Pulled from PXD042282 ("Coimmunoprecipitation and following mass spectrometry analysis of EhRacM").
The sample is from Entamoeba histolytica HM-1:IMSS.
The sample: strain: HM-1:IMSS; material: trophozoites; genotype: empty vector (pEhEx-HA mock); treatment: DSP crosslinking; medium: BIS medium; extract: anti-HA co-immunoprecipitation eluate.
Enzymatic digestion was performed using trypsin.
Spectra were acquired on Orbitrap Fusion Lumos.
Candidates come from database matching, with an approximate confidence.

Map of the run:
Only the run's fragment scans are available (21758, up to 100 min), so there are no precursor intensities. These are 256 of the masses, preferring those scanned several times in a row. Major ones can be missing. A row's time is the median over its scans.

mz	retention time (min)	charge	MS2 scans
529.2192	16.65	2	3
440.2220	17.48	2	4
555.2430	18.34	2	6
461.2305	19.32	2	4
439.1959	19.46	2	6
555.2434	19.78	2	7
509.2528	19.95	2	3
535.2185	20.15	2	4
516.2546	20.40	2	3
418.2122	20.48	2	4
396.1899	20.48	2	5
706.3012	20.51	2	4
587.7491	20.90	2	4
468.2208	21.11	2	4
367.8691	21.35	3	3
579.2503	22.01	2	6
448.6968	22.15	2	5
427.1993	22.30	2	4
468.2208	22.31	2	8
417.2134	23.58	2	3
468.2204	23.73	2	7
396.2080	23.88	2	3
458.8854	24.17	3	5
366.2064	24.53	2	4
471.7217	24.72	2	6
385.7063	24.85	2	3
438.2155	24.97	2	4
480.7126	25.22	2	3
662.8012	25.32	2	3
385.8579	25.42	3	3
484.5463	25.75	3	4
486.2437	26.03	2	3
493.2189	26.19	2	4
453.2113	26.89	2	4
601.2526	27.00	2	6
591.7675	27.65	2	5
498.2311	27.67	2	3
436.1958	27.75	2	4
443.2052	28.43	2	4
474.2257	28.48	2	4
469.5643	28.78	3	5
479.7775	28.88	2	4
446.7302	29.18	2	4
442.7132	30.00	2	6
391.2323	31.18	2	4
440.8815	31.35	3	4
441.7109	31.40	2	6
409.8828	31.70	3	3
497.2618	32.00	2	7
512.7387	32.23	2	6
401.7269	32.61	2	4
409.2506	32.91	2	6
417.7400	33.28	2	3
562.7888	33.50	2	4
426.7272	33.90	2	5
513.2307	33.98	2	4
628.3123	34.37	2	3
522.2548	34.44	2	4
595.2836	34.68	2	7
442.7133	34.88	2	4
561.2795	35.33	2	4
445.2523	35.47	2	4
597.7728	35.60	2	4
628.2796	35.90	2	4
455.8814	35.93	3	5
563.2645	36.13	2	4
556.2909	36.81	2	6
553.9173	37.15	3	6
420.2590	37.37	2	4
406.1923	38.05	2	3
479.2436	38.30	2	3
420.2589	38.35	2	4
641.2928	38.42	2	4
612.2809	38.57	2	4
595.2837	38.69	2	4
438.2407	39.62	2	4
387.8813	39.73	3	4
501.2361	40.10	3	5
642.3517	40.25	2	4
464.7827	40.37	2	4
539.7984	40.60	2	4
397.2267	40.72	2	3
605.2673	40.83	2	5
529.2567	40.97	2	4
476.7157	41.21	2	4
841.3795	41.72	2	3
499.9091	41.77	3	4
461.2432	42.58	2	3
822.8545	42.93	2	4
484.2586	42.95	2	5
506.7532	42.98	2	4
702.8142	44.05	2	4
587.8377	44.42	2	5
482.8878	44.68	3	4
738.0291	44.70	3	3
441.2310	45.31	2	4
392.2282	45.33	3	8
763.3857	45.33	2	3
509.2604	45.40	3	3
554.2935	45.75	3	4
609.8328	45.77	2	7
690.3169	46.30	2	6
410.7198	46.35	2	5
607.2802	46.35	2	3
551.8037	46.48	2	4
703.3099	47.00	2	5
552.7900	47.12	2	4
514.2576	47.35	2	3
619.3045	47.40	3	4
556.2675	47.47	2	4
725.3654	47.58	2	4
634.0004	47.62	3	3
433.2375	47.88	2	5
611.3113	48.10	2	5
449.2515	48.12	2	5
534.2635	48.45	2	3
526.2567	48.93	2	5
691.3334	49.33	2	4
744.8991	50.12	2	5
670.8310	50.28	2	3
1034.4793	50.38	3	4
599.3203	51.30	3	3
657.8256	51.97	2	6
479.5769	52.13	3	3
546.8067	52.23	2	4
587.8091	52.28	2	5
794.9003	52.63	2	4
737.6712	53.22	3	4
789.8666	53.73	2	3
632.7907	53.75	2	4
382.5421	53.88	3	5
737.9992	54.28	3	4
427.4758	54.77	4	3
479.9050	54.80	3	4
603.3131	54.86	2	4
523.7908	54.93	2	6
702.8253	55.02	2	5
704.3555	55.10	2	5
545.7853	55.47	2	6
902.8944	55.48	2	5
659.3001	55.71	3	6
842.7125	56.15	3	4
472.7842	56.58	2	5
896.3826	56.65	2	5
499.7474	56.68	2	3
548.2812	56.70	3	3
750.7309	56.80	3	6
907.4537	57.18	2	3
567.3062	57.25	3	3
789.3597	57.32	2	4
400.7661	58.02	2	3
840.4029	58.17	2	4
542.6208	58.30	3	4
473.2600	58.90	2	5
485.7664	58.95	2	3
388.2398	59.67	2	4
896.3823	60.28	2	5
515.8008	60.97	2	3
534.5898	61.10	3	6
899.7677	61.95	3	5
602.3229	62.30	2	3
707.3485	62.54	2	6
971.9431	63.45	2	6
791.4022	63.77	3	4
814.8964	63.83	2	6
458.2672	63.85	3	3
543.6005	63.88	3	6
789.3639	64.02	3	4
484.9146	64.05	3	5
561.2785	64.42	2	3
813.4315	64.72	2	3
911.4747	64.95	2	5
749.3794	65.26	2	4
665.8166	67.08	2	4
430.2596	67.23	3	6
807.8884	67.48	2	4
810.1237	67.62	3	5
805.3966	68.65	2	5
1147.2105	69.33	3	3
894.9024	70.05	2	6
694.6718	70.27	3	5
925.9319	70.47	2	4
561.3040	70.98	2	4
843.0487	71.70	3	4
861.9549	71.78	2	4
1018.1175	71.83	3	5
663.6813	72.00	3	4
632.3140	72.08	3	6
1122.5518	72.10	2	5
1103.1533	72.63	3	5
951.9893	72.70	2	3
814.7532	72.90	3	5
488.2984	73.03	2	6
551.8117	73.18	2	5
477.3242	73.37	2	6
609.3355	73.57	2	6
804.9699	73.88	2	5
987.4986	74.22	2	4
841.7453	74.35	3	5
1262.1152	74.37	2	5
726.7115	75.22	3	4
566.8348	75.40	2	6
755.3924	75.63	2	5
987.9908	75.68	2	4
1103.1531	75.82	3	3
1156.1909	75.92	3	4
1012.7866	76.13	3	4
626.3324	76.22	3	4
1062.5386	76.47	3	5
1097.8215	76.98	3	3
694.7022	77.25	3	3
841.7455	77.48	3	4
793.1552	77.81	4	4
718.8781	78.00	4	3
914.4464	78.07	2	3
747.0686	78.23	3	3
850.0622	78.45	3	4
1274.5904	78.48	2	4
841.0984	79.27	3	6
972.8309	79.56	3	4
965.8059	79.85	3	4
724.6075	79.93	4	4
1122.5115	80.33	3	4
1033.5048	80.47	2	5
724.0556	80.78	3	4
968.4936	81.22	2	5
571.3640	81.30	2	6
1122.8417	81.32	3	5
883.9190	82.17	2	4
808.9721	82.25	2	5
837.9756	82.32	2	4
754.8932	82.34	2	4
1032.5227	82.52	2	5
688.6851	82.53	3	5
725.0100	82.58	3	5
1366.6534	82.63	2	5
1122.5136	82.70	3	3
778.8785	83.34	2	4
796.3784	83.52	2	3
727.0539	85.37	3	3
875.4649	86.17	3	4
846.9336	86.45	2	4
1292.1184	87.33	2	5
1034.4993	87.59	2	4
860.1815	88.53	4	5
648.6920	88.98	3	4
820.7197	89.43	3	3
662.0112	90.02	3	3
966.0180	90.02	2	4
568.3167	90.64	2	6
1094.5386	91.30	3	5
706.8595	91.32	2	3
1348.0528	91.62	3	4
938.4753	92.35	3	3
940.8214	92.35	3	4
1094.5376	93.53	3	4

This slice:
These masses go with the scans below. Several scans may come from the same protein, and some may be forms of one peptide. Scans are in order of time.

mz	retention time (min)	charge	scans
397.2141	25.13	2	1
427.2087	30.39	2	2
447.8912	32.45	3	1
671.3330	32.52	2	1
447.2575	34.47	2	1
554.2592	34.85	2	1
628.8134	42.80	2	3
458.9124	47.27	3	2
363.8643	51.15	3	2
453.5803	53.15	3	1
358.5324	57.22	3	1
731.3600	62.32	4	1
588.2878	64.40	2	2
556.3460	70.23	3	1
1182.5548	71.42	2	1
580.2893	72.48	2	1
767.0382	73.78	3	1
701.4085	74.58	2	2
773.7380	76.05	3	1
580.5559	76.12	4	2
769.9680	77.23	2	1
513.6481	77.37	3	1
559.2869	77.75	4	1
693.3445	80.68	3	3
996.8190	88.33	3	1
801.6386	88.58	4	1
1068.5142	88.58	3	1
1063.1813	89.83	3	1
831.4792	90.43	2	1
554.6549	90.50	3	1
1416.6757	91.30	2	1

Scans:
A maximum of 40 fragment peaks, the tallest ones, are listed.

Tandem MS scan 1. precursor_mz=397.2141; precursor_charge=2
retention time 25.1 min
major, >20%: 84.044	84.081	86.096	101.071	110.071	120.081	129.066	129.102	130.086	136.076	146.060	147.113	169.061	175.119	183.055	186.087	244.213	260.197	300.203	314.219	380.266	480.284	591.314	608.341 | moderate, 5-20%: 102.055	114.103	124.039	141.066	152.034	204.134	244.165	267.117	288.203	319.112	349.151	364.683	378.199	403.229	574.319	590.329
Leading candidate: GQQGYLK - 95%
From: Glycosyltransferase, putative (EHI_085980, C4M353)
Marked peaks: 147.11 -> y1, 260.20 -> y2, 480.28 -> y4, 608.34 -> y5, 186.09 -> b2, 129.10 -> y1-H2O, 130.09 -> y1-NH3, 591.31 -> y5-NH3, 169.06 -> b2-NH3, 349.15 -> internal QGY, 84.04 -> Q-NH3 immonium, 84.08 -> K-NH3 immonium, 86.10 -> L/I immonium, 101.07 -> Q immonium, 136.08 -> Y immonium

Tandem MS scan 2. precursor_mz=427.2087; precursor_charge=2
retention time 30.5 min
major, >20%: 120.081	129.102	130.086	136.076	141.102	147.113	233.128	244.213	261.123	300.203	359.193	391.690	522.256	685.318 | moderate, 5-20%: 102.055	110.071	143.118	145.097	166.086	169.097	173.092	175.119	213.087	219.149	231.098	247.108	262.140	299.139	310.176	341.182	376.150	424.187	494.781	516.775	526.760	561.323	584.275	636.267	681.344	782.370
Leading candidate: APYYPDK - 99%
From: Glycosyltransferase, putative (EHI_085980, C4M353)
Marked peaks: 147.11 -> y1, 262.14 -> y2, 359.19 -> y3, 522.26 -> y4, 685.32 -> y5, 782.37 -> y6, 391.69 -> y6++, 169.10 -> b2, 129.10 -> y1-H2O, 130.09 -> y1-NH3, 341.18 -> y3-H2O, 141.10 -> a2, 213.09 -> internal PD, 233.13 -> internal PY-CO, 261.12 -> internal PY, 376.15 -> internal YPD, 424.19 -> internal PYY, 636.27 -> internal PYYPD, 136.08 -> Y immonium

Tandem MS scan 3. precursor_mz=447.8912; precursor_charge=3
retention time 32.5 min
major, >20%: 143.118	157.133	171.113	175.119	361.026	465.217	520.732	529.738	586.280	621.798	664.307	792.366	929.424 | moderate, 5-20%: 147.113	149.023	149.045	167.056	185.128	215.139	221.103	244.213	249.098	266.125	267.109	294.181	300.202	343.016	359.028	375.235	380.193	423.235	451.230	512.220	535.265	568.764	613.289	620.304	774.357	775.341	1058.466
Leading candidate: VALEHQEC(+57.02)SIR - 99%
From: Glycosyltransferase, putative (EHI_085980, C4M353)
Marked peaks: 175.12 -> y1, 375.24 -> y3, 535.27 -> y4, 664.31 -> y5, 792.37 -> y6, 929.42 -> y7, 465.22 -> y7++, 1058.47 -> y8, 529.74 -> y8++, 586.28 -> y9++, 621.80 -> y10++, 171.11 -> b2, 774.36 -> y6-H2O, 775.34 -> y6-NH3, 520.73 -> y8-H2O++, 613.29 -> y10-NH3++, 143.12 -> a2, 157.13 -> internal AL-CO, 185.13 -> internal AL, 249.10 -> internal EH-H2O, 266.13 -> internal HQ, 267.11 -> internal EH, 380.19 -> internal LEH, 451.23 -> internal ALEH

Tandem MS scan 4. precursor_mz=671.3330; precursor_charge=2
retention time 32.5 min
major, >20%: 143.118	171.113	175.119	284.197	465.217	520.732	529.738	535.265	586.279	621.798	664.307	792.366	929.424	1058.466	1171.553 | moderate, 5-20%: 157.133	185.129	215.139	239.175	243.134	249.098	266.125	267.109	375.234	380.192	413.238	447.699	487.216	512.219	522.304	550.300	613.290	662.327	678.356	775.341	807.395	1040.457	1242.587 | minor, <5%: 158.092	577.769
Same neutral mass as scan 3, at another charge and at about the same time. Shared peaks include that scan's y5, y6, y7, y7++, y8, y8++, y9++ and y10++.
Leading candidate: VALEHQEC(+57.02)SIR - 99%
From: Glycosyltransferase, putative (EHI_085980, C4M353)
Marked peaks: 175.12 -> y1, 375.23 -> y3, 535.27 -> y4, 664.31 -> y5, 792.37 -> y6, 929.42 -> y7, 465.22 -> y7++, 1058.47 -> y8, 529.74 -> y8++, 1171.55 -> y9, 586.28 -> y9++, 1242.59 -> y10, 621.80 -> y10++, 171.11 -> b2, 284.20 -> b3, 413.24 -> b4, 550.30 -> b5, 678.36 -> b6, 807.40 -> b7, 158.09 -> y1-NH3, 775.34 -> y6-NH3, 1040.46 -> y8-H2O, 520.73 -> y8-H2O++, 577.77 -> y9-NH3++, 613.29 -> y10-NH3++, 143.12 -> a2, 522.30 -> a5, 662.33 -> parent-H2O++, 157.13 -> internal AL-CO, 185.13 -> internal AL, 215.14 -> internal LE-CO, 243.13 -> internal LE, 249.10 -> internal EH-H2O, 266.13 -> internal HQ, 267.11 -> internal EH, 380.19 -> internal LEH

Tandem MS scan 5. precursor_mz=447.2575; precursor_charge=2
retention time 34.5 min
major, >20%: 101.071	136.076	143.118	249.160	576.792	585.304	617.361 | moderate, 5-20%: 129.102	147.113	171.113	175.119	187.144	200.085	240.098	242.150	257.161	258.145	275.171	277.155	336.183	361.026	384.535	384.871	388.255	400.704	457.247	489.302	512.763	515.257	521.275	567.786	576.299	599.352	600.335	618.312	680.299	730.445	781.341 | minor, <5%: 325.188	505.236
Leading candidate: YLQTLQK - 99%
From: Glycosyltransferase, putative (EHI_085980, C4M353)
Marked peaks: 147.11 -> y1, 275.17 -> y2, 388.26 -> y3, 489.30 -> y4, 617.36 -> y5, 730.45 -> y6, 277.16 -> b2, 129.10 -> y1-H2O, 257.16 -> y2-H2O, 258.15 -> y2-NH3, 599.35 -> y5-H2O, 600.34 -> y5-NH3, 249.16 -> a2, 242.15 -> internal LQ, 101.07 -> Q immonium, 136.08 -> Y immonium

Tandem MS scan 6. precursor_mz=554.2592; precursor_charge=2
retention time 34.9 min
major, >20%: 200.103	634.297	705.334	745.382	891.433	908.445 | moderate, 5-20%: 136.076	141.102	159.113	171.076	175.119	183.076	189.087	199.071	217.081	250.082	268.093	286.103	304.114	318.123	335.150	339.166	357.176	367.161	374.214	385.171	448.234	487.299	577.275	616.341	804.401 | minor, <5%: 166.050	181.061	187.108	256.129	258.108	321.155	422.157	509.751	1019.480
Leading candidate: ESSVAGEIC(+57.02)R - 99%
From: Glycosyltransferase, putative (EHI_085980, C4M353)
Marked peaks: 175.12 -> y1, 335.15 -> y2, 448.23 -> y3, 577.28 -> y4, 634.30 -> y5, 705.33 -> y6, 804.40 -> y7, 891.43 -> y8, 217.08 -> b2, 304.11 -> b3, 318.12 -> y2-NH3, 199.07 -> b2-H2O, 286.10 -> b3-H2O, 385.17 -> b4-H2O, 189.09 -> a2, 159.11 -> internal SV-CO, 187.11 -> internal SV, 258.11 -> internal AGE, 357.18 -> internal VAGE

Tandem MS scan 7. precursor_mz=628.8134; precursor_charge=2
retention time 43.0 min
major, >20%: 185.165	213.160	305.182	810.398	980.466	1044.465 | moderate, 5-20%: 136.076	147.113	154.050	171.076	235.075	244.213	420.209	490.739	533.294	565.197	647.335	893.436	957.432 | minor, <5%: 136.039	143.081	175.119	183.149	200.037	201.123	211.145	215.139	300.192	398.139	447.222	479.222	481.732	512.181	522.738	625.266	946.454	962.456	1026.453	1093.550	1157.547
Leading candidate: VISM(+15.99)YNIDGTK - 99%
From: Glycosyltransferase, putative (EHI_085980, C4M353)
Marked peaks: 147.11 -> y1, 305.18 -> y3, 420.21 -> y4, 533.29 -> y5, 647.34 -> y6, 810.40 -> y7, 957.43 -> y8, 479.22 -> y8++, 1044.47 -> y9, 522.74 -> y9++, 1157.55 -> y10, 213.16 -> b2, 300.19 -> b3, 447.22 -> b4, 893.44 -> y8-CH4SO, 980.47 -> y9-CH4SO, 1026.45 -> y9-H2O, 490.74 -> y9-CH4SO++, 1093.55 -> y10-CH4SO, 185.17 -> a2, 201.12 -> internal IS, 235.08 -> internal SM(+15.99), 398.14 -> internal SM(+15.99)Y, 512.18 -> internal SM(+15.99)YN, 136.08 -> Y immonium

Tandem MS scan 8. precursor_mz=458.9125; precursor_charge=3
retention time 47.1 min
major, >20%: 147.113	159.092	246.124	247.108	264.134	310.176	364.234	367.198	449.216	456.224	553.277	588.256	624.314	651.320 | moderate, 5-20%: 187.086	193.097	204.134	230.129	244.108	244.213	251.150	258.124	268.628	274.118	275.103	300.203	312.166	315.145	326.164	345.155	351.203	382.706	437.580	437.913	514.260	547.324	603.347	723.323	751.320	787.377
Leading candidate: ERVEHLM(+15.99)IFGK - 98%
From: Glycosyltransferase, putative (EHI_085980, C4M353)
Marked peaks: 147.11 -> y1, 204.13 -> y2, 351.20 -> y3, 514.26 -> b4, 651.32 -> b5, 326.16 -> b5++, 382.71 -> b6++, 456.22 -> b7++, 547.32 -> y5-CH4SO, 437.58 -> parent-CH4SO+++, 437.91 -> parent-CH4SO+++ isotope
Another precursor seems to contribute: QYAWGYK/2 at m/z 458.22, with 310.18 -> y2, 367.20 -> y3, 553.28 -> y4, 624.31 -> y5, 787.38 -> y6

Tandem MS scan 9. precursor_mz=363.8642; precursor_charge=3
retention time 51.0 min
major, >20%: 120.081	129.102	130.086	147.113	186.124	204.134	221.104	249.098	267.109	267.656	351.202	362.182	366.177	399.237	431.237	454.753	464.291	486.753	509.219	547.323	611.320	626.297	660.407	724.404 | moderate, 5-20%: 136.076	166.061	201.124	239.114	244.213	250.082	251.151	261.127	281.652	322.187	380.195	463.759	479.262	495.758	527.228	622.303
Against scan 8, the neutral mass is about 285.14 Da lighter. Recurring here: scan 8's y1, y2 and y3. Moved by the same mass: scan 8's b5 to 366.18 (b3 here).
Leading candidate: VEHLM(+15.99)IFGK - 99%
From: Glycosyltransferase, putative (EHI_085980, C4M353)
Marked peaks: 147.11 -> y1, 204.13 -> y2, 351.20 -> y3, 464.29 -> y4, 611.32 -> y5, 724.40 -> y6, 431.24 -> y7++, 495.76 -> y8++, 366.18 -> b3, 479.26 -> b4, 626.30 -> b5, 129.10 -> y1-H2O, 130.09 -> y1-NH3, 186.12 -> y2-H2O, 547.32 -> y5-CH4SO, 660.41 -> y6-CH4SO, 399.24 -> y7-CH4SO++, 463.76 -> y8-CH4SO++, 486.75 -> y8-H2O++, 201.12 -> a2, 239.11 -> internal EH-CO, 249.10 -> internal EH-H2O, 251.15 -> internal HL, 261.13 -> internal LM(+15.99), 267.11 -> internal EH, 362.18 -> internal EHL-H2O, 380.20 -> internal EHL, 527.23 -> internal EHLM(+15.99), 120.08 -> F immonium

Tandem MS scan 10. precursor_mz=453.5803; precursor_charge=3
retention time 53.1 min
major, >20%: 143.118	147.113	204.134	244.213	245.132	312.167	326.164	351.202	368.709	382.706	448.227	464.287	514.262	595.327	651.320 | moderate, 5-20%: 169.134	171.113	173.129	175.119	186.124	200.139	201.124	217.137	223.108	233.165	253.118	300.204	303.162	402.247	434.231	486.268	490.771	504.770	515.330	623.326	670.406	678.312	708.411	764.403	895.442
Compared with scan 8, the neutral mass is about 16.00 Da lighter. The peaks in common include that scan's b4, b5, b5++, b6++, y1, y2 and y3. Moved by the same mass, divided by the ion's charge: scan 8's b7++ to 448.23.
Leading candidate: ERVEHLMIFGK - 99%
From: Glycosyltransferase, putative (EHI_085980, C4M353)
Marked peaks: 147.11 -> y1, 204.13 -> y2, 351.20 -> y3, 464.29 -> y4, 595.33 -> y5, 708.41 -> y6, 514.26 -> b4, 651.32 -> b5, 326.16 -> b5++, 764.40 -> b6, 382.71 -> b6++, 895.44 -> b7, 448.23 -> b7++, 504.77 -> b8++, 186.12 -> y2-H2O, 486.27 -> a4, 623.33 -> a5, 217.14 -> internal LM-CO, 245.13 -> internal LM

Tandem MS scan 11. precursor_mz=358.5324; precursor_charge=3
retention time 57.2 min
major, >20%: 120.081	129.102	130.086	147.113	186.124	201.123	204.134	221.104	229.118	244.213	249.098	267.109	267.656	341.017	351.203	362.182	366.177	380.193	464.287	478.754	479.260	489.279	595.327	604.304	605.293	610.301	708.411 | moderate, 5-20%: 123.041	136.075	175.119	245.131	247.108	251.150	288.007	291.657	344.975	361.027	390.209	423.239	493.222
Relative to scan 9, the neutral mass is about 16.00 Da lighter. Shared peaks include scan 9's b3, b4, y1, y2, y3 and y4. Shifted by that mass, divided by the ion's charge: scan 9's b5 to 610.30, y5 to 595.33, y6 to 708.41, y7++ to 423.24.
Leading candidate: VEHLMIFGK - 99%
From: Glycosyltransferase, putative (EHI_085980, C4M353)
Marked peaks: 147.11 -> y1, 204.13 -> y2, 351.20 -> y3, 464.29 -> y4, 595.33 -> y5, 708.41 -> y6, 423.24 -> y7++, 229.12 -> b2, 366.18 -> b3, 479.26 -> b4, 610.30 -> b5, 129.10 -> y1-H2O, 130.09 -> y1-NH3, 186.12 -> y2-H2O, 478.75 -> y8-H2O++, 201.12 -> a2, 245.13 -> internal LM, 249.10 -> internal EH-H2O, 251.15 -> internal HL, 267.11 -> internal EH, 362.18 -> internal EHL-H2O, 380.19 -> internal EHL, 120.08 -> F immonium

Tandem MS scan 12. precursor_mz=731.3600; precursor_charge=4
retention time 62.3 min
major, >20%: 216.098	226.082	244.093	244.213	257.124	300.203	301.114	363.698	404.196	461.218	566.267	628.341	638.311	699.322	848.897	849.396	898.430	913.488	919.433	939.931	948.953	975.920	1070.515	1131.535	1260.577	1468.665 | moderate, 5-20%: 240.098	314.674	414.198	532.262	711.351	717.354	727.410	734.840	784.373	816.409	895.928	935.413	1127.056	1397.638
Leading candidate: NEGIQQIGSVTVEVAHEPVSC(+57.02)GVHYGR - 99%
From: Glycosyltransferase, putative (EHI_085980, C4M353)
Marked peaks: 532.26 -> y4, 935.41 -> y8, 1131.54 -> y10, 566.27 -> y10++, 1260.58 -> y11, 1397.64 -> y12, 699.32 -> y12++, 1468.67 -> y13, 734.84 -> y13++, 784.37 -> y14++, 848.90 -> y15++, 898.43 -> y16++, 948.95 -> y17++, 1070.52 -> y20++, 1127.06 -> y21++, 244.09 -> b2, 301.11 -> b3, 414.20 -> b4, 226.08 -> b2-H2O, 216.10 -> a2, 257.12 -> internal QQ, 849.40 -> y15++ isotope

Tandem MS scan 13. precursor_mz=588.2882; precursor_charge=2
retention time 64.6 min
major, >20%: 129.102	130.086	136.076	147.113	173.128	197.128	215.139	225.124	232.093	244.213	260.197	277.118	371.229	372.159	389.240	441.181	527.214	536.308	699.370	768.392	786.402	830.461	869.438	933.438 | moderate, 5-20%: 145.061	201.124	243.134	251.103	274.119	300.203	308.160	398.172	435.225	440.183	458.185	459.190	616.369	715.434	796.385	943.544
Leading candidate: ELM(+15.99)SYFELK - 99%
From: Glycosyltransferase, putative (EHI_085980, C4M353)
Marked peaks: 147.11 -> y1, 260.20 -> y2, 389.24 -> y3, 536.31 -> y4, 699.37 -> y5, 786.40 -> y6, 933.44 -> y7, 243.13 -> b2, 129.10 -> y1-H2O, 130.09 -> y1-NH3, 371.23 -> y3-H2O, 768.39 -> y6-H2O, 869.44 -> y7-CH4SO, 225.12 -> b2-H2O, 372.16 -> b3-H2O, 459.19 -> b4-H2O, 215.14 -> a2, 251.10 -> internal SY, 277.12 -> internal FE, 398.17 -> internal SYF, 440.18 -> internal YFE, 527.21 -> internal SYFE, 136.08 -> Y immonium

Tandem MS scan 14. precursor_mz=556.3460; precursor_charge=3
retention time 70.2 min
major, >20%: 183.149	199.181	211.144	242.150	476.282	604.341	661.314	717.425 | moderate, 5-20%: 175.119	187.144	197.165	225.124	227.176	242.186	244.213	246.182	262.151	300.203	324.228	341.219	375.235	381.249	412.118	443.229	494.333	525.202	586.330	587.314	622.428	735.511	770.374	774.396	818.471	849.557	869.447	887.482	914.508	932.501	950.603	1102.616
Leading candidate: KIPIIGINTLQTISR - 99%
From: Glycosyltransferase, putative (EHI_085980, C4M353)
Marked peaks: 175.12 -> y1, 262.15 -> y2, 375.24 -> y3, 476.28 -> y4, 604.34 -> y5, 717.43 -> y6, 818.47 -> y7, 1102.62 -> y10, 242.19 -> b2, 622.43 -> b6, 735.51 -> b7, 849.56 -> b8, 950.60 -> b9, 586.33 -> y5-H2O, 587.31 -> y5-NH3, 914.51 -> y8-H2O, 183.15 -> internal IP-CO, 199.18 -> internal II-CO, 211.14 -> internal IP, 227.18 -> internal II, 242.15 -> internal LQ, 324.23 -> internal IPI, 381.25 -> internal PIIG, 494.33 -> internal PIIGI

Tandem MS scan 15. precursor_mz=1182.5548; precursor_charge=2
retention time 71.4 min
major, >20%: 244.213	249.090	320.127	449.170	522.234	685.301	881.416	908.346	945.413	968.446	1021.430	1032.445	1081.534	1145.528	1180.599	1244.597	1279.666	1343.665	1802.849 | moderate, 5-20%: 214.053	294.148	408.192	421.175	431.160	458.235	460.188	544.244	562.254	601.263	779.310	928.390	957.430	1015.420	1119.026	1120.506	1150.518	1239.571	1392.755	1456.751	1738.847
Leading candidate: TM(+15.99)AELGC(+57.02)EIVVISPYYNM(+15.99)NK - 99%
From: Glycosyltransferase, putative (EHI_085980, C4M353)
Marked peaks: 408.19 -> y3, 522.23 -> y4, 685.30 -> y5, 945.41 -> y7, 1032.45 -> y8, 1145.53 -> y9, 1244.60 -> y10, 1343.67 -> y11, 1456.75 -> y12, 1802.85 -> y15, 249.09 -> b2, 320.13 -> b3, 449.17 -> b4, 562.25 -> b5, 779.31 -> b7, 908.35 -> b8, 1021.43 -> b9, 1120.51 -> b10, 458.24 -> y4-CH4SO, 881.42 -> y7-CH4SO, 928.39 -> y7-NH3, 968.45 -> y8-CH4SO, 1015.42 -> y8-NH3, 1081.53 -> y9-CH4SO, 1180.60 -> y10-CH4SO, 1279.67 -> y11-CH4SO, 1392.76 -> y12-CH4SO, 1738.85 -> y15-CH4SO, 431.16 -> b4-H2O, 544.24 -> b5-H2O, 601.26 -> b6-H2O, 957.43 -> b9-CH4SO, 421.18 -> a4, 460.19 -> internal ELGC(+57.02)

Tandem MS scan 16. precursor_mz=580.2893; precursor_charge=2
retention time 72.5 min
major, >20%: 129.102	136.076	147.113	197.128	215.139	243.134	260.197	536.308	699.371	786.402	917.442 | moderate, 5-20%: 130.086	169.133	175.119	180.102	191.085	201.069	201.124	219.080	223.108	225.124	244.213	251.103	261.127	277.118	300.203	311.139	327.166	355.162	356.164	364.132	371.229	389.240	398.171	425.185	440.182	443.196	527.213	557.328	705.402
Against scan 13, this peptide measures about 16.00 Da lighter. Recurring here: that scan's b2, y1, y2, y3, y4, y5 and y6. Moved by the same mass: that scan's y7 to 917.44.
Leading candidate: ELMSYFELK - 99%
From: Glycosyltransferase, putative (EHI_085980, C4M353)
Marked peaks: 147.11 -> y1, 260.20 -> y2, 389.24 -> y3, 536.31 -> y4, 699.37 -> y5, 786.40 -> y6, 917.44 -> y7, 243.13 -> b2, 129.10 -> y1-H2O, 130.09 -> y1-NH3, 371.23 -> y3-H2O, 225.12 -> b2-H2O, 356.16 -> b3-H2O, 443.20 -> b4-H2O, 215.14 -> a2, 191.09 -> internal MS-CO, 201.07 -> internal MS-H2O, 219.08 -> internal MS, 223.11 -> internal SY-CO, 251.10 -> internal SY, 277.12 -> internal FE, 311.14 -> internal YF, 398.17 -> internal SYF, 440.18 -> internal YFE, 527.21 -> internal SYFE, 136.08 -> Y immonium

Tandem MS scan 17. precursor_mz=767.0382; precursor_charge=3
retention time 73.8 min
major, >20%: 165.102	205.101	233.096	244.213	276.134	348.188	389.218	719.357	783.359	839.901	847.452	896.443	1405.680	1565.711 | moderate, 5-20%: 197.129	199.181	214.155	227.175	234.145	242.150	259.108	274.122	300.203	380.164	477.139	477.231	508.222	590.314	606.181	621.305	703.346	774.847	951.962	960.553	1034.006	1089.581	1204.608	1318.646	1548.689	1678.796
Leading candidate: TMFQLIC(+57.02)SNDEIKELENSK - 99%
From: Glycosyltransferase, putative (EHI_085980, C4M353)
Marked peaks: 234.15 -> y2, 348.19 -> y3, 477.23 -> y4, 590.31 -> y5, 719.36 -> y6, 847.45 -> y7, 1089.58 -> y9, 1204.61 -> y10, 1318.65 -> y11, 1405.68 -> y12, 703.35 -> y12++, 1565.71 -> y13, 783.36 -> y13++, 1678.80 -> y14, 839.90 -> y14++, 896.44 -> y15++, 1034.01 -> y17++, 233.10 -> b2, 380.16 -> b3, 508.22 -> b4, 621.31 -> b5, 1548.69 -> y13-NH3, 774.85 -> y13-NH3++, 951.96 -> y16-NH3++, 205.10 -> a2, 199.18 -> internal LI-CO, 214.16 -> internal QL-CO, 227.18 -> internal LI, 242.15 -> internal QL, 274.12 -> internal IC(+57.02), 276.13 -> internal FQ, 389.22 -> internal FQL, 477.14 -> internal C(+57.02)SND

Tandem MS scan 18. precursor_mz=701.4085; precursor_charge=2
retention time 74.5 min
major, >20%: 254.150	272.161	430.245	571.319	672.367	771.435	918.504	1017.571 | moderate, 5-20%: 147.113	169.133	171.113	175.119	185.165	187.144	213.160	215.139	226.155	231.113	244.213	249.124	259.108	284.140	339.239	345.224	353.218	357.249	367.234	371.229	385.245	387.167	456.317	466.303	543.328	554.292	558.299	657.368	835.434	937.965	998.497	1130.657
Leading candidate: LGTIVFVTPELGR - 99%
From: Glycosyltransferase, putative (EHI_085980, C4M353)
Marked peaks: 175.12 -> y1, 345.22 -> y3, 571.32 -> y5, 672.37 -> y6, 771.44 -> y7, 918.50 -> y8, 1017.57 -> y9, 1130.66 -> y10, 171.11 -> b2, 272.16 -> b3, 385.25 -> b4, 554.29 -> y5-NH3, 254.15 -> b3-H2O, 367.23 -> b4-H2O, 466.30 -> b5-H2O, 357.25 -> a4, 185.17 -> internal IV-CO, 187.14 -> internal TI-CO, 213.16 -> internal IV, 215.14 -> internal TI, 371.23 -> internal GTIV
Another precursor seems to contribute: EFQYYELPWK/2 at m/z 701.84, with 147.11 -> y1, 430.25 -> y3, 543.33 -> y4, 835.43 -> y6, 998.50 -> y7

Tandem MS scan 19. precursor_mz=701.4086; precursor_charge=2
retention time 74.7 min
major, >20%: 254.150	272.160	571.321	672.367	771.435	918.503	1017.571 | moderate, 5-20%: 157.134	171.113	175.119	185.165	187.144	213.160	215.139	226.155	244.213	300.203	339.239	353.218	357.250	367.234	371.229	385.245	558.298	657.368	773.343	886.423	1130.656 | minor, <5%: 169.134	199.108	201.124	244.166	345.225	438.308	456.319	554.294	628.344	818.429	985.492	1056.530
The same precursor as scan 18 and at about the same time. Shared peaks include that scan's y1, y3, y5, y6, y7, y8, y9 and y10.
Leading candidate: LGTIVFVTPELGR - 99%
From: Glycosyltransferase, putative (EHI_085980, C4M353)
Marked peaks: 175.12 -> y1, 345.23 -> y3, 571.32 -> y5, 672.37 -> y6, 771.44 -> y7, 918.50 -> y8, 1017.57 -> y9, 1130.66 -> y10, 171.11 -> b2, 272.16 -> b3, 385.25 -> b4, 554.29 -> y5-NH3, 254.15 -> b3-H2O, 367.23 -> b4-H2O, 244.17 -> a3, 357.25 -> a4, 185.17 -> internal IV-CO, 187.14 -> internal TI-CO, 199.11 -> internal TP, 201.12 -> internal VT, 213.16 -> internal IV, 215.14 -> internal TI, 371.23 -> internal GTIV

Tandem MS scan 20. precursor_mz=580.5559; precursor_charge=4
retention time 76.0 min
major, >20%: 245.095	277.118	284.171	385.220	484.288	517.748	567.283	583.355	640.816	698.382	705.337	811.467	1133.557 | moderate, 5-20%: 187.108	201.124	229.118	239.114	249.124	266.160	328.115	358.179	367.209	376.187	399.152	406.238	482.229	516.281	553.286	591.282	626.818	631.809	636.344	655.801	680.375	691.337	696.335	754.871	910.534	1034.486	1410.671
Leading candidate: LKHEQPDDAVFEVIDVVTHK - 99%
From: Glycosyltransferase, putative (EHI_085980, C4M353)
Marked peaks: 284.17 -> y2, 385.22 -> y3, 484.29 -> y4, 583.36 -> y5, 698.38 -> y6, 811.47 -> y7, 406.24 -> y7++, 910.53 -> y8, 636.34 -> b5, 482.23 -> b8++, 1034.49 -> b9, 517.75 -> b9++, 1133.56 -> b10, 567.28 -> b10++, 640.82 -> b11++, 705.34 -> b12++, 754.87 -> b13++, 266.16 -> y2-H2O, 367.21 -> y3-H2O, 680.38 -> y6-H2O, 631.81 -> b11-H2O++, 696.34 -> b12-H2O++, 201.12 -> internal VT, 229.12 -> internal EV, 239.11 -> internal TH, 249.12 -> internal FE-CO, 277.12 -> internal FE, 328.12 -> internal PDD, 376.19 -> internal VFE, 399.15 -> internal PDDA

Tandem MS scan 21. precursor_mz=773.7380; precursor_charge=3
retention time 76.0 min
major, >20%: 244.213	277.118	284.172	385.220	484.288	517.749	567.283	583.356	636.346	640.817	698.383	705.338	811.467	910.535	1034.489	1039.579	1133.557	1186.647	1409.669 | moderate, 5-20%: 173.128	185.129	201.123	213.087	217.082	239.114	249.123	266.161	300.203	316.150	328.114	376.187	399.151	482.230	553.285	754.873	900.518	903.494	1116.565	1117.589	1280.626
Same neutral mass as scan 20, in a different charge state and at about the same time. The peaks in common include that scan's b13++, y2, y3, y4, y5, y6, y7 and y8.
Leading candidate: LKHEQPDDAVFEVIDVVTHK - 99%
From: Glycosyltransferase, putative (EHI_085980, C4M353)
Marked peaks: 284.17 -> y2, 385.22 -> y3, 484.29 -> y4, 583.36 -> y5, 698.38 -> y6, 811.47 -> y7, 910.54 -> y8, 1039.58 -> y9, 1186.65 -> y10, 636.35 -> b5, 482.23 -> b8++, 1034.49 -> b9, 517.75 -> b9++, 1133.56 -> b10, 567.28 -> b10++, 1280.63 -> b11, 640.82 -> b11++, 1409.67 -> b12, 705.34 -> b12++, 754.87 -> b13++, 266.16 -> y2-H2O, 173.13 -> internal VT-CO, 201.12 -> internal VT, 213.09 -> internal PD, 239.11 -> internal TH, 249.12 -> internal FE-CO, 277.12 -> internal FE, 328.11 -> internal PDD, 376.19 -> internal VFE, 399.15 -> internal PDDA

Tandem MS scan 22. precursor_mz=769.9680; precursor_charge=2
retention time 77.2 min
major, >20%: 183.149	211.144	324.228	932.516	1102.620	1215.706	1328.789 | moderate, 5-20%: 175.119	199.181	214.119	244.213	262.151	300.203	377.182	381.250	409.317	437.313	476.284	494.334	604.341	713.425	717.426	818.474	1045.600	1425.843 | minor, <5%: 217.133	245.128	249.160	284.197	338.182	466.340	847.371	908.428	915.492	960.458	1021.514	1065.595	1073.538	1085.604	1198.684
Relative to scan 14, the neutral mass is about 128.09 Da lighter. The peaks in common include scan 14's y1, y2, y4, y5, y6, y7 and y10. Moved by the same mass: scan 14's b6 to 494.33 (b5 here).
Leading candidate: IPIIGINTLQTISR - 99%
From: Glycosyltransferase, putative (EHI_085980, C4M353)
Marked peaks: 175.12 -> y1, 262.15 -> y2, 476.28 -> y4, 604.34 -> y5, 717.43 -> y6, 818.47 -> y7, 932.52 -> y8, 1045.60 -> y9, 1102.62 -> y10, 1215.71 -> y11, 1328.79 -> y12, 1425.84 -> y13, 713.43 -> y13++, 211.14 -> b2, 324.23 -> b3, 437.31 -> b4, 494.33 -> b5, 915.49 -> y8-NH3, 1085.60 -> y10-NH3, 1198.68 -> y11-NH3, 183.15 -> a2, 409.32 -> a4, 466.34 -> a5, 284.20 -> internal IIG, 381.25 -> internal PIIG

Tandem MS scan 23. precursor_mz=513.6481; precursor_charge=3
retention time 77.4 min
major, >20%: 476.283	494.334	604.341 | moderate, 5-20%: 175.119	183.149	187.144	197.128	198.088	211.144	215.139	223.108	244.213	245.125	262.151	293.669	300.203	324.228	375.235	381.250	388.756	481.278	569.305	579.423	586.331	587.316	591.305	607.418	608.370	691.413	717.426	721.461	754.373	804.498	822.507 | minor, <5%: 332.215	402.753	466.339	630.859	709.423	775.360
The same neutral mass as scan 22, in a different charge state and at about the same time. The peaks in common include that scan's b2, b3, b5, y1, y2, y4, y5 and y6.
Leading candidate: IPIIGINTLQTISR - 99%
From: Glycosyltransferase, putative (EHI_085980, C4M353)
Marked peaks: 175.12 -> y1, 262.15 -> y2, 375.24 -> y3, 476.28 -> y4, 604.34 -> y5, 717.43 -> y6, 211.14 -> b2, 324.23 -> b3, 494.33 -> b5, 607.42 -> b6, 721.46 -> b7, 822.51 -> b8, 245.13 -> y2-NH3, 586.33 -> y5-H2O, 587.32 -> y5-NH3, 293.67 -> y5-H2O++, 804.50 -> b8-H2O, 183.15 -> a2, 466.34 -> a5, 579.42 -> a6, 187.14 -> internal TL-CO, 197.13 -> internal TL-H2O, 215.14 -> internal TL, 381.25 -> internal PIIG

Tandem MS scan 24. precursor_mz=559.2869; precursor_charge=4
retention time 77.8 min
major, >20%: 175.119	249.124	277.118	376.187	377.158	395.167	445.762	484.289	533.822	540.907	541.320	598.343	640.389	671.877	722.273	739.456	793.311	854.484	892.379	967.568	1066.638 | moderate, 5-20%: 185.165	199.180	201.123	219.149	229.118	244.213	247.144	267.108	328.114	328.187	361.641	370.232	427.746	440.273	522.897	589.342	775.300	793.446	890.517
Leading candidate: HEQPDDAVFEVIDVVTHKR - 99%
From: Glycosyltransferase, putative (EHI_085980, C4M353)
Marked peaks: 175.12 -> y1, 440.27 -> y3, 541.32 -> y4, 640.39 -> y5, 739.46 -> y6, 370.23 -> y6++, 854.48 -> y7, 427.75 -> y7++, 967.57 -> y8, 484.29 -> y8++, 1066.64 -> y9, 533.82 -> y9++, 598.34 -> y10++, 671.88 -> y11++, 267.11 -> b2, 395.17 -> b3, 722.27 -> b6, 361.64 -> b6++, 793.31 -> b7, 892.38 -> b8, 589.34 -> y10-H2O++, 377.16 -> b3-H2O, 775.30 -> b7-H2O, 201.12 -> internal VT, 219.15 -> internal VF-CO, 229.12 -> internal EV, 247.14 -> internal VF, 249.12 -> internal FE-CO, 277.12 -> internal FE, 328.11 -> internal PDD, 328.19 -> internal VID, 376.19 -> internal VFE

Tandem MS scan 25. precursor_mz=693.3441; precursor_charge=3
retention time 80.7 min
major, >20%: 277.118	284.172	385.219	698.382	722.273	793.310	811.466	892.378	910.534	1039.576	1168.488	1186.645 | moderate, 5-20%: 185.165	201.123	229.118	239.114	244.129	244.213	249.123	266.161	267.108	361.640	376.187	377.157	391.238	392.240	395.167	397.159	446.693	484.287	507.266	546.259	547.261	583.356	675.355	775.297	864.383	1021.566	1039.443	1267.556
Relative to scan 24, this peptide measures about 156.11 Da lighter. Shared peaks include scan 24's b2, b3, b6, b6++, b7 and b8. Shifted by that mass: that scan's y3 to 284.17 (y2 here), y4 to 385.22 (y3 here), y5 to 484.29 (y4 here), y6 to 583.36 (y5 here), y7 to 698.38 (y6 here).
Leading candidate: HEQPDDAVFEVIDVVTHK - 99%
From: Glycosyltransferase, putative (EHI_085980, C4M353)
Marked peaks: 284.17 -> y2, 385.22 -> y3, 484.29 -> y4, 583.36 -> y5, 698.38 -> y6, 811.47 -> y7, 910.53 -> y8, 1039.58 -> y9, 1186.65 -> y10, 267.11 -> b2, 395.17 -> b3, 722.27 -> b6, 361.64 -> b6++, 793.31 -> b7, 397.16 -> b7++, 892.38 -> b8, 446.69 -> b8++, 1039.44 -> b9, 1168.49 -> b10, 1267.56 -> b11, 266.16 -> y2-H2O, 1021.57 -> y9-H2O, 377.16 -> b3-H2O, 775.30 -> b7-H2O, 239.11 -> a2, 864.38 -> a8, 201.12 -> internal VT, 229.12 -> internal EV, 249.12 -> internal FE-CO, 277.12 -> internal FE, 376.19 -> internal VFE

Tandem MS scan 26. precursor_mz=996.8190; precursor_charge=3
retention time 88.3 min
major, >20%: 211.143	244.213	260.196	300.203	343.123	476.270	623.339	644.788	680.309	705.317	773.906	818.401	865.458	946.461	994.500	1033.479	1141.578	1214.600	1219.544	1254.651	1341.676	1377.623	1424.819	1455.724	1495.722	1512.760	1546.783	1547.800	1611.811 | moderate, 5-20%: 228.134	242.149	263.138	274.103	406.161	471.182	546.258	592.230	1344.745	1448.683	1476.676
Leading candidate: RC(+57.02)M(+15.99)QLLQSGESAVGNSIFEEIFTDLK - 99%
From: Glycosyltransferase, putative (EHI_085980, C4M353)
Marked peaks: 260.20 -> y2, 476.27 -> y4, 623.34 -> y5, 865.46 -> y7, 994.50 -> y8, 1141.58 -> y9, 1254.65 -> y10, 1341.68 -> y11, 1455.72 -> y12, 1512.76 -> y13, 1611.81 -> y14, 592.23 -> b4, 705.32 -> b5, 818.40 -> b6, 946.46 -> b7, 1033.48 -> b8, 1219.54 -> b10, 1377.62 -> b12, 1476.68 -> b13, 1495.72 -> y13-NH3, 644.79 -> b11-H2O++, 680.31 -> b12-H2O++, 1448.68 -> a13, 228.13 -> internal AVG, 242.15 -> internal QL, 274.10 -> internal SGE, 406.16 -> internal FEE

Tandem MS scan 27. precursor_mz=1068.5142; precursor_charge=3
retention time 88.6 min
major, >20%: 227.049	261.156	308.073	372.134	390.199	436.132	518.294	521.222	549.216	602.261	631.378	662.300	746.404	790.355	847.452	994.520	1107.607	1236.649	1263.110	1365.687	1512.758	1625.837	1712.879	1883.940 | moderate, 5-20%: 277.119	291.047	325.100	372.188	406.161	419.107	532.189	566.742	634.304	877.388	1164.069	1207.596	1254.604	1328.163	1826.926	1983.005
Leading candidate: C(+57.02)M(+15.99)QLLQSGESAVGNSIFEEIFTDLKENK - 99%
From: Glycosyltransferase, putative (EHI_085980, C4M353)
Marked peaks: 261.16 -> y2, 390.20 -> y3, 518.29 -> y4, 631.38 -> y5, 746.40 -> y6, 847.45 -> y7, 994.52 -> y8, 1107.61 -> y9, 1236.65 -> y10, 1365.69 -> y11, 1512.76 -> y12, 1625.84 -> y13, 1712.88 -> y14, 1826.93 -> y15, 1883.94 -> y16, 1983.01 -> y17, 1164.07 -> y21++, 1207.60 -> y22++, 1328.16 -> y24++, 308.07 -> b2, 436.13 -> b3, 549.22 -> b4, 662.30 -> b5, 790.36 -> b6, 877.39 -> b7, 372.19 -> y3-H2O, 1263.11 -> y23-NH3++, 372.13 -> b3-CH4SO, 419.11 -> b3-NH3, 532.19 -> b4-NH3, 521.22 -> a4, 634.30 -> a5, 277.12 -> internal FE, 406.16 -> internal FEE

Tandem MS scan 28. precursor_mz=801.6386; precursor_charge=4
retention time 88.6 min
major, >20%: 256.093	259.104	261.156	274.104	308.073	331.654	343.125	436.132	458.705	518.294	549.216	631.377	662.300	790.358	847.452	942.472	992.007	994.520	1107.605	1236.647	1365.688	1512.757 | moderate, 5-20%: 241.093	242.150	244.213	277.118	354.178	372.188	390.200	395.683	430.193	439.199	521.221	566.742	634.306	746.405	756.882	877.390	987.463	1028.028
The same neutral mass as scan 27, in a different charge state and at about the same time. Recurring here: scan 27's y5, y6, y7, y8, y9, y10, y11 and y12.
Leading candidate: C(+57.02)M(+15.99)QLLQSGESAVGNSIFEEIFTDLKENK - 99%
From: Glycosyltransferase, putative (EHI_085980, C4M353)
Marked peaks: 261.16 -> y2, 390.20 -> y3, 518.29 -> y4, 631.38 -> y5, 746.41 -> y6, 847.45 -> y7, 994.52 -> y8, 1107.61 -> y9, 1236.65 -> y10, 1365.69 -> y11, 1512.76 -> y12, 756.88 -> y12++, 942.47 -> y16++, 992.01 -> y17++, 308.07 -> b2, 436.13 -> b3, 549.22 -> b4, 662.30 -> b5, 790.36 -> b6, 877.39 -> b7, 372.19 -> y3-H2O, 521.22 -> a4, 634.31 -> a5, 241.09 -> internal GNS-H2O, 242.15 -> internal QL, 256.09 -> internal SGE-H2O, 259.10 -> internal GNS, 274.10 -> internal SGE, 277.12 -> internal FE

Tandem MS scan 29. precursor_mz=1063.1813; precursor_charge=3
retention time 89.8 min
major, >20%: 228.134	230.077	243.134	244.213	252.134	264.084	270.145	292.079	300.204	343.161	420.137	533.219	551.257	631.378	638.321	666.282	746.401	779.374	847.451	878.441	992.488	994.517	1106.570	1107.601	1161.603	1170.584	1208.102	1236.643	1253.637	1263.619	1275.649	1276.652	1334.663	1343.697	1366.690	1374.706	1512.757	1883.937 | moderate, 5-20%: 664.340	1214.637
Against scan 27, the neutral mass is about 16.00 Da lighter. Recurring here: that scan's y5, y6, y7, y8, y9, y10, y12 and y16. Moved by the same mass: scan 27's b2 to 292.08, b3 to 420.14, b4 to 533.22.
Leading candidate: C(+57.02)MQLLQSGESAVGNSIFEEIFTDLKENK - 90%
From: Glycosyltransferase, putative (EHI_085980, C4M353)
Marked peaks: 631.38 -> y5, 746.40 -> y6, 847.45 -> y7, 994.52 -> y8, 1107.60 -> y9, 1236.64 -> y10, 1512.76 -> y12, 1883.94 -> y16, 292.08 -> b2, 420.14 -> b3, 533.22 -> b4, 264.08 -> a2, 228.13 -> internal AVG

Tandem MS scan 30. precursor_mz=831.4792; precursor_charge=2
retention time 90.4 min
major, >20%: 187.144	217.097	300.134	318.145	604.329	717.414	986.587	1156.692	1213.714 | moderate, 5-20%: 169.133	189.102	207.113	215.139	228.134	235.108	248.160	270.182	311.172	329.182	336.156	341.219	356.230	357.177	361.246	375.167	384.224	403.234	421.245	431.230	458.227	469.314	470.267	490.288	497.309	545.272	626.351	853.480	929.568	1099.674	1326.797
Leading candidate: FSTIGGIGVLINELTK - 99%
From: Glycosyltransferase, putative (EHI_085980, C4M353)
Marked peaks: 248.16 -> y2, 361.25 -> y3, 490.29 -> y4, 604.33 -> y5, 717.41 -> y6, 929.57 -> y8, 986.59 -> y9, 1099.67 -> y10, 1156.69 -> y11, 1213.71 -> y12, 1326.80 -> y13, 235.11 -> b2, 336.16 -> b3, 217.10 -> b2-H2O, 318.15 -> b3-H2O, 431.23 -> b4-H2O, 545.27 -> b6-H2O, 207.11 -> a2, 187.14 -> internal TI-CO, 215.14 -> internal TI, 228.13 -> internal IN, 270.18 -> internal IGV, 329.18 -> internal TIGG, 341.22 -> internal LIN, 357.18 -> internal INE, 458.23 -> internal NELT

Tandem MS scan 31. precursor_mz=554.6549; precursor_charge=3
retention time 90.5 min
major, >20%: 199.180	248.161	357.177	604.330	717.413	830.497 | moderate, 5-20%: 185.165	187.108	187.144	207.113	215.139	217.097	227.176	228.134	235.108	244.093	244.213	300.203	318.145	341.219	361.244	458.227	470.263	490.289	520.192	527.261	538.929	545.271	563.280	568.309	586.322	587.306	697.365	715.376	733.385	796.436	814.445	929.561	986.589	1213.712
Same neutral mass as scan 30, in a different charge state and at about the same time. Recurring here: that scan's y2, y3, y4, y5, y6, y8, y9 and y12.
Leading candidate: FSTIGGIGVLINELTK - 99%
From: Glycosyltransferase, putative (EHI_085980, C4M353)
Marked peaks: 248.16 -> y2, 361.24 -> y3, 490.29 -> y4, 604.33 -> y5, 717.41 -> y6, 830.50 -> y7, 929.56 -> y8, 986.59 -> y9, 1213.71 -> y12, 235.11 -> b2, 563.28 -> b6, 733.39 -> b8, 586.32 -> y5-H2O, 587.31 -> y5-NH3, 217.10 -> b2-H2O, 318.15 -> b3-H2O, 545.27 -> b6-H2O, 715.38 -> b8-H2O, 814.45 -> b9-H2O, 207.11 -> a2, 187.14 -> internal TI-CO, 199.18 -> internal LI-CO, 215.14 -> internal TI, 227.18 -> internal LI, 228.13 -> internal IN, 244.09 -> internal NE, 341.22 -> internal LIN, 357.18 -> internal INE, 458.23 -> internal NELT, 470.26 -> internal LINE

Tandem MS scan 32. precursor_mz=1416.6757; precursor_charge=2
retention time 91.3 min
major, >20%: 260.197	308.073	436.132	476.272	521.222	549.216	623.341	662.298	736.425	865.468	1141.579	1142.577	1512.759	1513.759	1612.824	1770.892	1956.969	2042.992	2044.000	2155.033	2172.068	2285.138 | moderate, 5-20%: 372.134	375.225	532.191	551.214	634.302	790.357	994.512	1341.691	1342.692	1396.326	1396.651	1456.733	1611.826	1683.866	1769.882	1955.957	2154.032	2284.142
Against scan 26, this peptide measures about 156.10 Da lighter. The peaks in common include that scan's y4, y5, y7, y8, y9, y11, y13 and y14. Shifted by that mass: scan 26's b4 to 436.13 (b3 here), b5 to 549.22 (b4 here), b6 to 662.30 (b5 here), b7 to 790.36 (b6 here).
Leading candidate: C(+57.02)M(+15.99)QLLQSGESAVGNSIFEEIFTDLK - 99%
From: Glycosyltransferase, putative (EHI_085980, C4M353)
Marked peaks: 260.20 -> y2, 375.23 -> y3, 476.27 -> y4, 623.34 -> y5, 736.43 -> y6, 865.47 -> y7, 994.51 -> y8, 1141.58 -> y9, 1341.69 -> y11, 1512.76 -> y13, 1611.83 -> y14, 1769.88 -> y16, 1955.96 -> y18, 2042.99 -> y19, 2284.14 -> y21, 1142.58 -> y21++, 308.07 -> b2, 436.13 -> b3, 549.22 -> b4, 662.30 -> b5, 790.36 -> b6, 2154.03 -> y20-NH3, 372.13 -> b3-CH4SO, 532.19 -> b4-NH3, 521.22 -> a4, 634.30 -> a5, 1342.69 -> y11 isotope, 1513.76 -> y13 isotope, 1612.82 -> y14 isotope, 1770.89 -> y16 isotope, 1956.97 -> y18 isotope, 2044.00 -> y19 isotope, 2155.03 -> y20-NH3 isotope, 2285.14 -> y21 isotope

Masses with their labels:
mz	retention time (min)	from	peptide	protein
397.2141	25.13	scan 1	GQQGYLK	Glycosyltransferase, putative (C4M353)
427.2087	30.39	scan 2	APYYPDK	Glycosyltransferase, putative (C4M353)
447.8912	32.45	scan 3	VALEHQEC(+57.02)SIR	Glycosyltransferase, putative (C4M353)
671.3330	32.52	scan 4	VALEHQEC(+57.02)SIR	Glycosyltransferase, putative (C4M353)
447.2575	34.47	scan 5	YLQTLQK	Glycosyltransferase, putative (C4M353)
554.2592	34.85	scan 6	ESSVAGEIC(+57.02)R	Glycosyltransferase, putative (C4M353)
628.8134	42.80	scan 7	VISM(+15.99)YNIDGTK	Glycosyltransferase, putative (C4M353)
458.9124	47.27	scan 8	ERVEHLM(+15.99)IFGK	Glycosyltransferase, putative (C4M353)
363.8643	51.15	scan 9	VEHLM(+15.99)IFGK	Glycosyltransferase, putative (C4M353)
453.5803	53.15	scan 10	ERVEHLMIFGK	Glycosyltransferase, putative (C4M353)
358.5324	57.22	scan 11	VEHLMIFGK	Glycosyltransferase, putative (C4M353)
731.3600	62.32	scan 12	NEGIQQIGSVTVEVAHEPVSC(+57.02)GVHYGR	Glycosyltransferase, putative (C4M353)
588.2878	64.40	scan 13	ELM(+15.99)SYFELK	Glycosyltransferase, putative (C4M353)
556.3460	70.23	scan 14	KIPIIGINTLQTISR	Glycosyltransferase, putative (C4M353)
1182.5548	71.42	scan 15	TM(+15.99)AELGC(+57.02)EIVVISPYYNM(+15.99)NK	Glycosyltransferase, putative (C4M353)
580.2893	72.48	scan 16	ELMSYFELK	Glycosyltransferase, putative (C4M353)
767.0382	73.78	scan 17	TMFQLIC(+57.02)SNDEIKELENSK	Glycosyltransferase, putative (C4M353)
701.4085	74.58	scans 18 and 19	LGTIVFVTPELGR	Glycosyltransferase, putative (C4M353)
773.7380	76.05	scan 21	LKHEQPDDAVFEVIDVVTHK	Glycosyltransferase, putative (C4M353)
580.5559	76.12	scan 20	LKHEQPDDAVFEVIDVVTHK	Glycosyltransferase, putative (C4M353)
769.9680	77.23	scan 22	IPIIGINTLQTISR	Glycosyltransferase, putative (C4M353)
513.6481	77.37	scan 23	IPIIGINTLQTISR	Glycosyltransferase, putative (C4M353)
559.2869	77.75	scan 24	HEQPDDAVFEVIDVVTHKR	Glycosyltransferase, putative (C4M353)
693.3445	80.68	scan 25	HEQPDDAVFEVIDVVTHK	Glycosyltransferase, putative (C4M353)
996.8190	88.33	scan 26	RC(+57.02)M(+15.99)QLLQSGESAVGNSIFEEIFTDLK	Glycosyltransferase, putative (C4M353)
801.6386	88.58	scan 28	C(+57.02)M(+15.99)QLLQSGESAVGNSIFEEIFTDLKENK	Glycosyltransferase, putative (C4M353)
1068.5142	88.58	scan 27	C(+57.02)M(+15.99)QLLQSGESAVGNSIFEEIFTDLKENK	Glycosyltransferase, putative (C4M353)
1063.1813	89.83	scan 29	C(+57.02)MQLLQSGESAVGNSIFEEIFTDLKENK	Glycosyltransferase, putative (C4M353)
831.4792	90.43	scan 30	FSTIGGIGVLINELTK	Glycosyltransferase, putative (C4M353)
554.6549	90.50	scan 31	FSTIGGIGVLINELTK	Glycosyltransferase, putative (C4M353)
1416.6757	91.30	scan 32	C(+57.02)M(+15.99)QLLQSGESAVGNSIFEEIFTDLK	Glycosyltransferase, putative (C4M353)

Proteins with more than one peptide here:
- Scans 1, 2, 3, 4, 5, 6, 7, 8, 9, 10, 11, 12, 13, 14, 15, 16, 17, 18, 19, 20, 21, 22, 23, 24, 25, 26, 27, 28, 29, 30, 31 and 32: 22 peptides of Glycosyltransferase, putative (EHI_085980, C4M353). These scans cover residues 572-597, 650-660, 663-673, 713-742, 771-810, 817-823, 858-882, 890-938 and 940-973 of its 1375 residues.